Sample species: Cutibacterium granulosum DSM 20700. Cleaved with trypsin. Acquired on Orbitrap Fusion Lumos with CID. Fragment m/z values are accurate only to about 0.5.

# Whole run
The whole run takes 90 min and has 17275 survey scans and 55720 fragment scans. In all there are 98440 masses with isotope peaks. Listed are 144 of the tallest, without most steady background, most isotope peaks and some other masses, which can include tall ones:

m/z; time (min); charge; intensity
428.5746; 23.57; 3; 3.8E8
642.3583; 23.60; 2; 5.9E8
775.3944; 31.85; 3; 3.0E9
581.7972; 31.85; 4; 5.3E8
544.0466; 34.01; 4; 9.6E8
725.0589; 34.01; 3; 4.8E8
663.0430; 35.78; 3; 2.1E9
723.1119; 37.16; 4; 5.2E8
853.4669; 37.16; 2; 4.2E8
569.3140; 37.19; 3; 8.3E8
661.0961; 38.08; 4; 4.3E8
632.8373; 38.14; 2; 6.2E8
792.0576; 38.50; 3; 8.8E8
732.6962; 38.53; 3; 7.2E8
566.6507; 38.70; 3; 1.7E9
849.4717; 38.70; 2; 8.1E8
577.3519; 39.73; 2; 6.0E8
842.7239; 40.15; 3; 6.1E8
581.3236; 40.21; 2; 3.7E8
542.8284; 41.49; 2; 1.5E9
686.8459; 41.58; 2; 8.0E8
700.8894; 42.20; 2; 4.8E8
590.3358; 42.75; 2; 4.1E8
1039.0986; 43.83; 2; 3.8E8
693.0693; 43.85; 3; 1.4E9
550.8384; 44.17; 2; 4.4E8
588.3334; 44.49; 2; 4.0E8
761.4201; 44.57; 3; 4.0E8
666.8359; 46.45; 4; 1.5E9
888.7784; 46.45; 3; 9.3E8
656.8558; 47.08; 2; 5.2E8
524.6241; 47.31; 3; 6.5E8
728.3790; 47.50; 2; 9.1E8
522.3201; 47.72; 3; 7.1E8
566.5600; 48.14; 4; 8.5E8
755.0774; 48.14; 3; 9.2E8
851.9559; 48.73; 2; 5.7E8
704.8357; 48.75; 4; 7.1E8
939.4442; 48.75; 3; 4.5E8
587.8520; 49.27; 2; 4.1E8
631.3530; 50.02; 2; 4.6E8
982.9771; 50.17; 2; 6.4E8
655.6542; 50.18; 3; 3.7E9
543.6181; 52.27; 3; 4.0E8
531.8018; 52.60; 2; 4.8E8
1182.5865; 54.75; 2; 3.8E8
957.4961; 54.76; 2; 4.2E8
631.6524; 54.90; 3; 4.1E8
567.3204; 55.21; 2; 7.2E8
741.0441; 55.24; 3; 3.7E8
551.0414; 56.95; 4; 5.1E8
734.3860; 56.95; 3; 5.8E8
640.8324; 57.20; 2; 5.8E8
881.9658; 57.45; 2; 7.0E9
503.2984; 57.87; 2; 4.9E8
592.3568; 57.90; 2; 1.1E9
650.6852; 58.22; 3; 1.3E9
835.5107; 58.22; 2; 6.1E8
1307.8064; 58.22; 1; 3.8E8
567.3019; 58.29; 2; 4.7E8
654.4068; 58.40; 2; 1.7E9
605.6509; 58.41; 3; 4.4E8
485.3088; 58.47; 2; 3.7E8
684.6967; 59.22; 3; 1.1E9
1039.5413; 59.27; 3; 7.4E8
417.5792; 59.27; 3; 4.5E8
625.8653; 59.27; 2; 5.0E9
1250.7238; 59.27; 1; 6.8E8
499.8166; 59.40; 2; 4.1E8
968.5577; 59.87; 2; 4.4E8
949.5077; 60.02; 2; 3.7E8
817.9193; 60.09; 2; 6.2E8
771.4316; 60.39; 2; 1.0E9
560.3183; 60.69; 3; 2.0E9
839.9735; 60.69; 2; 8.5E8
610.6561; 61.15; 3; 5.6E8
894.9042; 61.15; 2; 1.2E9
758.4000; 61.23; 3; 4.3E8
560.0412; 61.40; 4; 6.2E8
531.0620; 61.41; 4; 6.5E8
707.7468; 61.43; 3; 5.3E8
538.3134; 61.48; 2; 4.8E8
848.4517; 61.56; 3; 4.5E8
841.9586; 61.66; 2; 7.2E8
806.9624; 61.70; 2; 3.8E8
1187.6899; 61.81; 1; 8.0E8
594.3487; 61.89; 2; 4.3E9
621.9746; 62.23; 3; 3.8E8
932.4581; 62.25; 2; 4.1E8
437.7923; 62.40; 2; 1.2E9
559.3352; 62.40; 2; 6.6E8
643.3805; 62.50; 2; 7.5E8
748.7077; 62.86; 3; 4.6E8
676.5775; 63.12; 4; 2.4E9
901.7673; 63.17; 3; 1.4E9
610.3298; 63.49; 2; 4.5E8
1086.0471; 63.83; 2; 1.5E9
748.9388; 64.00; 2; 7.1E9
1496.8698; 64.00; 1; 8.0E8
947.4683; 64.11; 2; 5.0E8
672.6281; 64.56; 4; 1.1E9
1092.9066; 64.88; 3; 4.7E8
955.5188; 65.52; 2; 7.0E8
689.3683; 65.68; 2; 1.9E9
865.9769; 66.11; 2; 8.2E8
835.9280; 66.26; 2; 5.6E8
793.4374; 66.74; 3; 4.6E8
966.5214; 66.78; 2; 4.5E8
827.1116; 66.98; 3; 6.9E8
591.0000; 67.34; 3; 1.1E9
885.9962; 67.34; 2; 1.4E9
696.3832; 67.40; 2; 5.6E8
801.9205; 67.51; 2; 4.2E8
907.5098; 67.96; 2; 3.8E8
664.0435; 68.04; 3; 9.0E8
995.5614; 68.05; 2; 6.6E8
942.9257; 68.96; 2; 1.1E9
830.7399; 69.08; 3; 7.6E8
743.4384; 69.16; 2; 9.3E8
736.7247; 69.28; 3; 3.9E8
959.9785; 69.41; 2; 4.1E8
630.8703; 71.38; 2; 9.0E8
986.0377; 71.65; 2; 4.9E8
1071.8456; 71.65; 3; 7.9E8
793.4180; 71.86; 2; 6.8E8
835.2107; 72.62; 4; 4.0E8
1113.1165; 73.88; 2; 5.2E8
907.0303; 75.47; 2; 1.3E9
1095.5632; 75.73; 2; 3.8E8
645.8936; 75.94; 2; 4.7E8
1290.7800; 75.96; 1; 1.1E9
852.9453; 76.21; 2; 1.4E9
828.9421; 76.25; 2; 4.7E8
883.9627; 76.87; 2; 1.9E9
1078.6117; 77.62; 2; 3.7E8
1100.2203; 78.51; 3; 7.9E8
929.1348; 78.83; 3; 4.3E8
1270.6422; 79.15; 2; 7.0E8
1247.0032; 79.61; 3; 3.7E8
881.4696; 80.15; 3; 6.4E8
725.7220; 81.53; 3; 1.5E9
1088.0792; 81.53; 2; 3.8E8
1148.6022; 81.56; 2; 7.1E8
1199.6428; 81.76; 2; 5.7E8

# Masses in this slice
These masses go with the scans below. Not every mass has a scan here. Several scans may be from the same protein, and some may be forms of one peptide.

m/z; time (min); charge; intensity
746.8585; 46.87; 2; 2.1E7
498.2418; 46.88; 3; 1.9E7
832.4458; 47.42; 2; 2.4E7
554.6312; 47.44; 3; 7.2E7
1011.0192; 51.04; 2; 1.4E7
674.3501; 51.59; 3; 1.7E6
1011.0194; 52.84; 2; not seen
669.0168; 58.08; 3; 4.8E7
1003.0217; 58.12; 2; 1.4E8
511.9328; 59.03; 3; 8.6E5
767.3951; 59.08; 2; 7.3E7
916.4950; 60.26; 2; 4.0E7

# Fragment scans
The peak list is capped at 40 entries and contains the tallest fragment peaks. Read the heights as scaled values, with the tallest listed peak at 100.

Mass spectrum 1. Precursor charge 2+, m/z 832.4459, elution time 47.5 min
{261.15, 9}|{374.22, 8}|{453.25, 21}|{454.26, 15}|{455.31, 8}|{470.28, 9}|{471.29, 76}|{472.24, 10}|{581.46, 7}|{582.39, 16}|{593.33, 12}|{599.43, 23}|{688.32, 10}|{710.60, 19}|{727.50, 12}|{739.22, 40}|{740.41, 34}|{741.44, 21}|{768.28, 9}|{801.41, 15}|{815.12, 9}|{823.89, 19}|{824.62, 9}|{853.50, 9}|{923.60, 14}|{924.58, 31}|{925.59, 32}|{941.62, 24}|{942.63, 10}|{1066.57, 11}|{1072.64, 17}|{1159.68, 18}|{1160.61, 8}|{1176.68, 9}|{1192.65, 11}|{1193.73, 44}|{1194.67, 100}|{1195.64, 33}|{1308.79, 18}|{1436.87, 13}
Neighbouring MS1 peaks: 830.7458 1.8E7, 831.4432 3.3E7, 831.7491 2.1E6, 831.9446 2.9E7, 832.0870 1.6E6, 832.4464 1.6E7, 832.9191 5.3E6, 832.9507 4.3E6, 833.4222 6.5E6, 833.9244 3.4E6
Identified fragments: y_4 (374.22) | y_9 (923.60) | y_12 +PGD (1192.65) | y_16²⁺ (768.28) | b_5 (471.29) | b_10 (924.58) | b_5-H2O (453.25) | b_5 13C (472.24)
Proposed peptide: KVGAN[+0.9840]PGDAIFFAAGAR picked at isotope +1
Conf.: 0.60
Runners-up: KVGANPGDAIFFAAGAR picked at isotope +2 [0.20]
The extra dalton could be deamidation or an isotope peak.

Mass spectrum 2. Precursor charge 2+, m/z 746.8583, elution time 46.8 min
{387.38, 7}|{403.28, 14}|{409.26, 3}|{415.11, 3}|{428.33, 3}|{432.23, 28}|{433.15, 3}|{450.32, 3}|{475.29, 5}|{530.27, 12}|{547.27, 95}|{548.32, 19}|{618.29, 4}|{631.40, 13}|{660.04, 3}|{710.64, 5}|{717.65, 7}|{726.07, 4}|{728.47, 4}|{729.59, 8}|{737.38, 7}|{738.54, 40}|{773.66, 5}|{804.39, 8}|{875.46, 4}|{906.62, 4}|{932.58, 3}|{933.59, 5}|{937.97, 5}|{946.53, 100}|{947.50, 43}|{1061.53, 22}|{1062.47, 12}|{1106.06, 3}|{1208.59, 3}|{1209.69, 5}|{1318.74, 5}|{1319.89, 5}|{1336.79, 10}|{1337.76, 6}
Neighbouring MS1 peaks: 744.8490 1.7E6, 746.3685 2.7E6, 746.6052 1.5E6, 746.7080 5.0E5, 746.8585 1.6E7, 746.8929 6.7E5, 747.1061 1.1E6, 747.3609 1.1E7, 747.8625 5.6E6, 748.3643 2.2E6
Identified fragments: y_6 (875.46) | y_7 +A (946.53) | y_9 +FD (1208.59) | y_10 +Q (1336.79) | b_4 (547.27) | b_5 +A (618.29) | b_6 +W (804.39) | b_7 +Q (932.58) | b_4-NH3 (530.27) | y_3 or b_3 (432.23) | y_8 or b_8 (1061.53) | b_4 13C (548.32) | y_7 13C (947.50) | y_10 13C (1337.76)
Proposed peptide: RQFDAWQEWAR
Conf.: 0.99

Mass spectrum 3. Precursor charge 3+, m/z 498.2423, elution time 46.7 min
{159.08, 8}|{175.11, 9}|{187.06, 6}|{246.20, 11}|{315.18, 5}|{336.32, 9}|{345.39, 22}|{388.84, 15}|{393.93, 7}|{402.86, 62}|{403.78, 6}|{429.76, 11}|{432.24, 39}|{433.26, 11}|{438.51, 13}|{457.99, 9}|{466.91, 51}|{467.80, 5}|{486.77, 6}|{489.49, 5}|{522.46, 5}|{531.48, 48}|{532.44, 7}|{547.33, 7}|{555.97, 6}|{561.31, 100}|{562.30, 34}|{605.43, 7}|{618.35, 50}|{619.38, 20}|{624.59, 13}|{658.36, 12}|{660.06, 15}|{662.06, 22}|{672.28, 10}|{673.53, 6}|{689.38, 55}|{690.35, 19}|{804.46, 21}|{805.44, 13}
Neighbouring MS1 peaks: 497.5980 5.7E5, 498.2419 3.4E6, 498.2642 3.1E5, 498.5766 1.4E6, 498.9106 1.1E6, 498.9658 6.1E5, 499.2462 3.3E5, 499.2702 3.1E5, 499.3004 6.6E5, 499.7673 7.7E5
The same neutral mass as scan 2, at another charge and at about the same time. Recurring here: scan 2's b_4, b_5 and b_6.
Identified fragments: y_1 +R (175.11) | y_2 +A (246.20) | y_4 +EW (561.31) | y_5 +Q (689.38) | y_5²⁺ (345.39) | y_6²⁺ +W (438.51) | b_4 (547.33) | b_5 +A (618.35) | b_6 +W (804.46) | b_6²⁺ (402.86) | b_7²⁺ +Q (466.91) | b_9²⁺ +EW (624.59) | y_5-H2O²⁺ (336.32) | b_6-H2O²⁺ (393.93) | b_7-H2O²⁺ (457.99) | y_3 or b_3 (432.24) | y_8²⁺ or b_8²⁺ (531.48) | b_10²⁺ or y_10-H2O²⁺ (660.06) | imm W (159.08) | y_4 13C (562.30) | b_5 13C (619.38) | y_5 13C (690.35) | b_6 13C (805.44)
Proposed peptide: RQFDAWQEWAR
Conf.: 0.99

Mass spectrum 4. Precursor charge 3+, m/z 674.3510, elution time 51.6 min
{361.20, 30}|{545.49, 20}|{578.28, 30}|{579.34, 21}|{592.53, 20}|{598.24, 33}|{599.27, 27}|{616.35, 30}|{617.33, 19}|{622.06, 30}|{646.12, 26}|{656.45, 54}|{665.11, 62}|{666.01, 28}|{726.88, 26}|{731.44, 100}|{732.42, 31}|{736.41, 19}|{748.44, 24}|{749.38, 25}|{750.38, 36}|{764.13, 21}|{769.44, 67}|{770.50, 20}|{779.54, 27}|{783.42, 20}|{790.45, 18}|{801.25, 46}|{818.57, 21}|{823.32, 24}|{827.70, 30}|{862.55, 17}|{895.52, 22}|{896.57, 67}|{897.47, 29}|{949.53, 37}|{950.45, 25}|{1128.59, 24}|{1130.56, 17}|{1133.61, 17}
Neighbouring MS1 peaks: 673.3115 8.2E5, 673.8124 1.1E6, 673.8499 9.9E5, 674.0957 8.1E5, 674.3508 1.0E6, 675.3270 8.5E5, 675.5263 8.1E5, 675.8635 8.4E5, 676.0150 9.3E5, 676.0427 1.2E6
Identified fragments: y_8 (769.44) | y_13²⁺ (622.06) | b_8-H2O (818.57) | b_7 or y_16-H2O²⁺ (779.54) | y_8 13C (770.50)
Proposed peptide: VFQAAYVGAVVM[+15.9949]PGGASQPR
Conf.: 0.45

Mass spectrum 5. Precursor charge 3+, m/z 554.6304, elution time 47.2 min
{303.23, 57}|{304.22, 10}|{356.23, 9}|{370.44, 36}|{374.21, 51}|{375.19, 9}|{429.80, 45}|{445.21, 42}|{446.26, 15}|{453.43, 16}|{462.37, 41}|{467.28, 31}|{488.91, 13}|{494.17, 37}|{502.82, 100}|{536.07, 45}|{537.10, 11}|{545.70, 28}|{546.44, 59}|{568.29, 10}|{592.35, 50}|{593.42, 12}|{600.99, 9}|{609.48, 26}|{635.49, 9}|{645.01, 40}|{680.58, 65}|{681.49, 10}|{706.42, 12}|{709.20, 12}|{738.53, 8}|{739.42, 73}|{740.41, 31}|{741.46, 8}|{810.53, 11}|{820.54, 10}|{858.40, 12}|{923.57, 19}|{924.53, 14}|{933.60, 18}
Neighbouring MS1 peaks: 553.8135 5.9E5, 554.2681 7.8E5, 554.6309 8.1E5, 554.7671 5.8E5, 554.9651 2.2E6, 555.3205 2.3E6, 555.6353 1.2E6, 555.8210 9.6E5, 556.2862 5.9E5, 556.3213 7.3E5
Identified fragments: y_3 +GAR (303.23) | y_4 +A (374.21) | y_5 +A (445.21) | y_6 +F (592.35) | b_4 (356.23) | b_8²⁺ (370.44) | b_9 +A (810.53) | b_11²⁺ +IF (536.07) | b_12²⁺ +F (609.48) | b_13²⁺ +A (645.01) | b_14²⁺ +A (680.58) | b_10-H2O²⁺ or y_9-H2O²⁺ (453.43) | y_9²⁺ or b_10²⁺ (462.37) | y_7 or b_8 (739.42) | y_9 or b_10 (923.57) | y_4 13C (375.19) | y_5 13C (446.26) | y_6 13C (593.42)
Proposed peptide: KVGANPGDAIFFAAGAR
Conf.: 0.99

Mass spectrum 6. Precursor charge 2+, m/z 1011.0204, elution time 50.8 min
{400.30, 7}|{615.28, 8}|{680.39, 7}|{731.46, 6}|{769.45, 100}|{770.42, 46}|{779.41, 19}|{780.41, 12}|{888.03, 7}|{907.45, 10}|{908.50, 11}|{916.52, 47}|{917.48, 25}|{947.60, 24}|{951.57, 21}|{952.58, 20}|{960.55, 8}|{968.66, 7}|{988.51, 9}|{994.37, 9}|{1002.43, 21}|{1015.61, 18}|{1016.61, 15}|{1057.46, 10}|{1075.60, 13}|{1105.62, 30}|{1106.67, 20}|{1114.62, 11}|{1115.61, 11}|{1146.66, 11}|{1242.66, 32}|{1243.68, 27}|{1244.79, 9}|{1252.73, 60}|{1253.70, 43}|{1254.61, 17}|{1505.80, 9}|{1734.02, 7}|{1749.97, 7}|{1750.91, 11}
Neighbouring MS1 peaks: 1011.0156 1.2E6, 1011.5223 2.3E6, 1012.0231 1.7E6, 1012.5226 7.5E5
Identified fragments: y_3 +QPR (400.30) | y_6 +GAS (615.28) | y_8 +PG (769.45) | y_9 +M[+15.9949] (916.52) | y_10 +V (1015.61) | y_11 +V (1114.62) | y_13 +GA (1242.66) | y_18²⁺ (888.03) | b_6 (680.39) | b_7 +V (779.41) | b_9 +GA (907.45) | b_11 +VV (1105.62) | b_12 +M[+15.9949] (1252.73) | b_18 (1749.97) | b_10-H2O (988.51) | y_8 13C (770.42) | b_7 13C (780.41) | y_9 13C (917.48) | b_11 13C (1106.67) | y_13 13C (1243.68) | b_12 13C (1253.70)
Proposed peptide: VFQAAYVGAVVM[+15.9949]PGGASQPR
Conf.: 0.99

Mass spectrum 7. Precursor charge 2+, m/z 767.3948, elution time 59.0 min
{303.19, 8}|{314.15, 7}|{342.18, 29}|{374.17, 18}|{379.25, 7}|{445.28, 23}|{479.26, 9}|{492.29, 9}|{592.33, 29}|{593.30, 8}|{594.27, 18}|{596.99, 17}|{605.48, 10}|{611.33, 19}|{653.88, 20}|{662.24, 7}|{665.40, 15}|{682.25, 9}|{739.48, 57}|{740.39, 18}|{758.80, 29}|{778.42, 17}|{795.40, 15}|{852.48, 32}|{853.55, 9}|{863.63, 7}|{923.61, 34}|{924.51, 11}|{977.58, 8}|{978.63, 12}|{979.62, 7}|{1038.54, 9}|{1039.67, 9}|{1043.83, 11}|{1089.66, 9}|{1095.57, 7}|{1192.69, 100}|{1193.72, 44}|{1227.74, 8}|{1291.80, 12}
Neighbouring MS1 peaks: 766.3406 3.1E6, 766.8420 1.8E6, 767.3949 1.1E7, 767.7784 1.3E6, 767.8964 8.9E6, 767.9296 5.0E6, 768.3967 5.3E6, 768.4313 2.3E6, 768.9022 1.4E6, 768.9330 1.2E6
Compared with scan 5, this peptide measures about 128.09 Da lighter. Recurring here: that scan's y_3, y_4, y_5 and y_6. Shifted by that mass: that scan's b_9 to 682.25 (b_8 here).
Identified fragments: y_3 +GAR (303.19) | y_4 +A (374.17) | y_5 +A (445.28) | y_6 +F (592.33) | y_7 +F (739.48) | y_8 +I (852.48) | y_9 +A (923.61) | y_10 +D (1038.54) | y_11 +G (1095.57) | y_12 +P (1192.69) | y_12²⁺ (596.99) | y_13²⁺ +N (653.88) | b_4 (342.18) | b_7 +PGD (611.33) | b_8 +A (682.25) | b_9 +I (795.40) | b_11 +FF (1089.66) | b_6-NH3 (479.26) | b_7-NH3 (594.27) | b_8-NH3 (665.40) | b_9-NH3 (778.42) | a_4 (314.15) | y_7 13C (740.39) | y_8 13C (853.55) | y_12 13C (1193.72)
Proposed peptide: VGANPGDAIFFAAGAR
Conf.: 0.99

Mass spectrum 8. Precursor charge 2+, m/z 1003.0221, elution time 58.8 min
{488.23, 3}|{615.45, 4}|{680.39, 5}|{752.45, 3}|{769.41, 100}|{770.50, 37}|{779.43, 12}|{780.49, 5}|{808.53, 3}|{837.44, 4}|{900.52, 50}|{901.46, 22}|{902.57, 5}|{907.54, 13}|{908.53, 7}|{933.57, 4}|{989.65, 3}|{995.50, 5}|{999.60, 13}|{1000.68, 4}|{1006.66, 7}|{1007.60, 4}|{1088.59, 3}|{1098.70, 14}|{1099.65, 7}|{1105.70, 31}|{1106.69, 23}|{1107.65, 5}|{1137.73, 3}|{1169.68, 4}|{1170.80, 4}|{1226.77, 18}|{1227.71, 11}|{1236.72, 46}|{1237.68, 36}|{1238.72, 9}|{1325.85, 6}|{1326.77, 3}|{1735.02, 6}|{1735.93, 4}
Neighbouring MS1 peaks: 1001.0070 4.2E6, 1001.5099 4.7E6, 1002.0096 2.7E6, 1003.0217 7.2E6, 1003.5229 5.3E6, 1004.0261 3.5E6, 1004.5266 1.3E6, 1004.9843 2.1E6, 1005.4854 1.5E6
Compared with scan 6, the neutral mass is about 16.00 Da lighter. Recurring here: scan 6's b_6, b_7, b_9, b_11, y_6 and y_8. Shifted by that mass: that scan's b_12 to 1236.72, y_9 to 900.52, y_10 to 999.60, y_11 to 1098.70, y_13 to 1226.77.
Identified fragments: y_6 (615.45) | y_8 +PG (769.41) | y_9 +M (900.52) | y_10 +V (999.60) | y_11 +V (1098.70) | y_12 +A (1169.68) | y_13 +G (1226.77) | y_14 +V (1325.85) | b_6 (680.39) | b_7 +V (779.43) | b_9 +GA (907.54) | b_10 +V (1006.66) | b_11 +V (1105.70) | b_12 +M (1236.72) | y_8-NH3 (752.45) | b_10-NH3 (989.65) | b_11-NH3 (1088.59) | a_8 (808.53) | y_8 13C (770.50) | y_9 13C (901.46) | b_9 13C (908.53) | y_10 13C (1000.68) | b_10 13C (1007.60) | y_11 13C (1099.65) | b_11 13C (1106.69) | y_12 13C (1170.80) | y_13 13C (1227.71) | b_12 13C (1237.68) | y_14 13C (1326.77)
Proposed peptide: VFQAAYVGAVVMPGGASQPR
Conf.: 0.90

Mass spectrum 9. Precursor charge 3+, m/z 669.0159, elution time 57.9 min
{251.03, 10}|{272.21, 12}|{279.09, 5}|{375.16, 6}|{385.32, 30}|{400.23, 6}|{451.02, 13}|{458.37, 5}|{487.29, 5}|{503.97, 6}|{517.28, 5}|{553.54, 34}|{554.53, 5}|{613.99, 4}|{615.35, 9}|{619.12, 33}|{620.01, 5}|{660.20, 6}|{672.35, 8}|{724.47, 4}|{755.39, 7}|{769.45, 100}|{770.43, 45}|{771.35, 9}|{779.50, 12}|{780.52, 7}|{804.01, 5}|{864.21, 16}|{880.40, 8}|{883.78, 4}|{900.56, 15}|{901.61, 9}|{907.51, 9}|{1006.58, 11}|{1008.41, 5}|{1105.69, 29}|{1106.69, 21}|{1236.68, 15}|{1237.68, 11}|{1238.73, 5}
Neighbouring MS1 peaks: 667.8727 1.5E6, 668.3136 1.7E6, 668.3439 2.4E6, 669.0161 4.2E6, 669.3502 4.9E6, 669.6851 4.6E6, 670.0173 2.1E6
The same neutral mass as scan 8, at another charge. Shared peaks include scan 8's b_7, b_9, b_10, b_11, b_12, y_6, y_8 and y_9.
Identified fragments: y_2 +PR (272.21) | y_3 +Q (400.23) | y_4 +S (487.29) | y_6 +GA (615.35) | y_7 +G (672.35) | y_8 +P (769.45) | y_8²⁺ (385.32) | y_9 +M (900.56) | y_9²⁺ (451.02) | y_13²⁺ (613.99) | y_18²⁺ (880.40) | b_3 +VFQ (375.16) | b_5 +AA (517.28) | b_7 +YV (779.50) | b_9 +GA (907.51) | b_10 +V (1006.58) | b_10²⁺ (503.97) | b_11 +V (1105.69) | b_11²⁺ (553.54) | b_12 +M (1236.68) | b_12²⁺ (619.12) | b_15²⁺ +PGG (724.47) | y_8 13C (770.43) | y_9 13C (901.61) | b_11 13C (1106.69) | b_12 13C (1237.68)
Proposed peptide: VFQAAYVGAVVMPGGASQPR
Conf.: 0.99

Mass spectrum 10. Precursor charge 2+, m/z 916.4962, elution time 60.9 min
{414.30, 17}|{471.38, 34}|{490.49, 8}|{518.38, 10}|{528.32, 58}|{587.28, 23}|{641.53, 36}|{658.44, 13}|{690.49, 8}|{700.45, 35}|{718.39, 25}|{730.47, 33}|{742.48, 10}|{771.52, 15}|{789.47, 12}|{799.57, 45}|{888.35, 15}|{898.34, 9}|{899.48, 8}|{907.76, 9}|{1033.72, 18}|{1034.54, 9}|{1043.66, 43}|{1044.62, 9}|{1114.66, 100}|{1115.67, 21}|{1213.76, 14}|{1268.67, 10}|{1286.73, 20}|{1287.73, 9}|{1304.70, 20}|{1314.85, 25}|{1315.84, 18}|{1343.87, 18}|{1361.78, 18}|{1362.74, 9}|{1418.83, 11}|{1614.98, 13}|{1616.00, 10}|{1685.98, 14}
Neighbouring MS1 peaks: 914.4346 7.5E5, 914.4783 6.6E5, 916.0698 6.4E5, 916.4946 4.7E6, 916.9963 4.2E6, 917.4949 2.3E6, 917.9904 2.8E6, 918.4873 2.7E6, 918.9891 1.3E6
Identified fragments: y_4 (414.30) | y_5 +G (471.38) | y_6 +G (528.32) | y_7 +L (641.53) | y_8 +T (742.48) | y_9 +G (799.57) | y_11 +ED (1043.66) | y_12 +A (1114.66) | y_13 +V (1213.76) | y_14 +T (1314.85) | y_18²⁺ (888.35) | b_5 (518.38) | b_7 +TV (718.39) | b_8 +A (789.47) | b_10 +ED (1033.72) | b_13 +GTL (1304.70) | b_14 +G (1361.78) | b_15 +G (1418.83) | b_17 +PV (1614.98) | b_18 +A (1685.98) | b_7-H2O (700.45) | b_8-H2O (771.52) | b_13-H2O (1286.73) | b_14-H2O (1343.87) | a_5 (490.49) | a_7 (690.49) | precursor-H2O²⁺ (907.76) | b_10 13C (1034.54) | y_11 13C (1044.62) | y_12 13C (1115.67) | b_13-H2O 13C (1287.73) | y_14 13C (1315.84) | b_14 13C (1362.74) | b_17 13C (1616.00)
Proposed peptide: GLAYITVAEDGTLGGPVAK
Conf.: 0.99

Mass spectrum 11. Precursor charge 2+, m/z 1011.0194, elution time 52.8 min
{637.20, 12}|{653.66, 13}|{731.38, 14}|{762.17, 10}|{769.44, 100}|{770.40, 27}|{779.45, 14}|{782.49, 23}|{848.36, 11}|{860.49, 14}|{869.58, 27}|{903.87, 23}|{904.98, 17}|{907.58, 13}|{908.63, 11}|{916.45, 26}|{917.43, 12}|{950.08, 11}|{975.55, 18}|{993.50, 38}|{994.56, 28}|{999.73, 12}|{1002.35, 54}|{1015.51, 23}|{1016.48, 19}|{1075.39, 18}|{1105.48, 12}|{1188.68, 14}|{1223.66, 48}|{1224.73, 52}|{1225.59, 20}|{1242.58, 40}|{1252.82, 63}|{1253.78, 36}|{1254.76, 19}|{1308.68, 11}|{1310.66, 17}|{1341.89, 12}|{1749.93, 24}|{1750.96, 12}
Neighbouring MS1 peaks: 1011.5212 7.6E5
Same precursor as scan 6, but 2 min later. Shared peaks include that scan's b_7, b_9, b_12, b_18, y_8, y_9, y_10 and y_13.
Identified fragments: y_8 (769.44) | y_9 +M[+15.9949] (916.45) | y_10 +V (1015.51) | y_13 +GAV (1242.58) | b_7 (779.45) | b_9 +GA (907.58) | b_12 +VVM[+15.9949] (1252.82) | b_18 (1749.93) | precursor-H2O²⁺ (1002.35) | y_8 13C (770.40) | y_9 13C (917.43) | y_10 13C (1016.48) | b_12 13C (1253.78) | b_18 13C (1750.96)
Proposed peptide: VFQAAYVGAVVM[+15.9949]PGGASQPR
Conf.: 0.90

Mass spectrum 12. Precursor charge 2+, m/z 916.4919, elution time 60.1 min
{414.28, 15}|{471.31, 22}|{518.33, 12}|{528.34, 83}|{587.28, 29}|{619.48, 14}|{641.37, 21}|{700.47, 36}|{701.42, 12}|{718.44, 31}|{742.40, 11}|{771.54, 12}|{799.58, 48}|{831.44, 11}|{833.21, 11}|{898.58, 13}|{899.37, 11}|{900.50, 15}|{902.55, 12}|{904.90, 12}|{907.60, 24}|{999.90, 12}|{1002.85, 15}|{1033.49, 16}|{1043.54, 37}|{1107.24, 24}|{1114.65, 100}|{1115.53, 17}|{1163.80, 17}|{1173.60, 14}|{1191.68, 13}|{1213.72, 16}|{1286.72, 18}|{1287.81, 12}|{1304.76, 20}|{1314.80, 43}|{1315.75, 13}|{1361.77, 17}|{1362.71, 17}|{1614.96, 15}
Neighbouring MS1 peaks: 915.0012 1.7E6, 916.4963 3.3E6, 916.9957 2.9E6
The same precursor as scan 10. Shared peaks include scan 10's y_6, y_7, y_8, y_9, y_11, y_12, y_13 and y_14.
Identified fragments: y_4 (414.28) | y_5 +G (471.31) | y_6 +G (528.34) | y_7 +L (641.37) | y_8 +T (742.40) | y_9 +G (799.58) | y_11 +ED (1043.54) | y_12 +A (1114.65) | y_13 +V (1213.72) | y_14 +T (1314.80) | y_17²⁺ +AYI (831.44) | b_5 (518.33) | b_6 +T (619.48) | b_7 +V (718.44) | b_10 +AED (1033.49) | b_12 +GT (1191.68) | b_13 +L (1304.76) | b_14 +G (1361.77) | b_17 +GPV (1614.96) | b_7-H2O (700.47) | b_8-H2O (771.54) | b_9-H2O (900.50) | b_12-H2O (1173.60) | b_13-H2O (1286.72) | precursor-H2O²⁺ (907.60) | b_7-H2O 13C (701.42) | y_12 13C (1115.53) | b_13-H2O 13C (1287.81) | y_14 13C (1315.75) | b_14 13C (1362.71)
Proposed peptide: GLAYITVAEDGTLGGPVAK
Conf.: 0.99

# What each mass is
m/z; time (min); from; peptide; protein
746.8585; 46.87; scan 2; RQFDAWQEWAR; aspS
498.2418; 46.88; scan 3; RQFDAWQEWAR; aspS
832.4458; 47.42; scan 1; KVGAN[+0.9840]PGDAIFFAAGAR picked at isotope +1 (uncertain); aspS, if the peptide is right
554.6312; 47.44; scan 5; KVGANPGDAIFFAAGAR; aspS
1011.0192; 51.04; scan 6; VFQAAYVGAVVM[+15.9949]PGGASQPR; aspS
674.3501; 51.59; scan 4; VFQAAYVGAVVM[+15.9949]PGGASQPR (only a guess); aspS, if the peptide is right
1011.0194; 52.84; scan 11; VFQAAYVGAVVM[+15.9949]PGGASQPR; aspS
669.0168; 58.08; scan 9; VFQAAYVGAVVMPGGASQPR; aspS
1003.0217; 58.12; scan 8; VFQAAYVGAVVMPGGASQPR; aspS
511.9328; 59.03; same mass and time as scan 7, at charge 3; VGANPGDAIFFAAGAR; aspS
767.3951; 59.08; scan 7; VGANPGDAIFFAAGAR; aspS
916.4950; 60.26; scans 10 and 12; GLAYITVAEDGTLGGPVAK; aspS

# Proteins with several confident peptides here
- Scans 2, 3, 5, 6, 7, 8, 9, 10, 11 and 12: 5 peptides of Aspartate--tRNA(Asp/Asn) ligase (aspS, A0A9X5LU67). These scans cover residues 308-338, 344-362 and 375-391 of its 603 residues. Scans 1 and 4 may belong here too.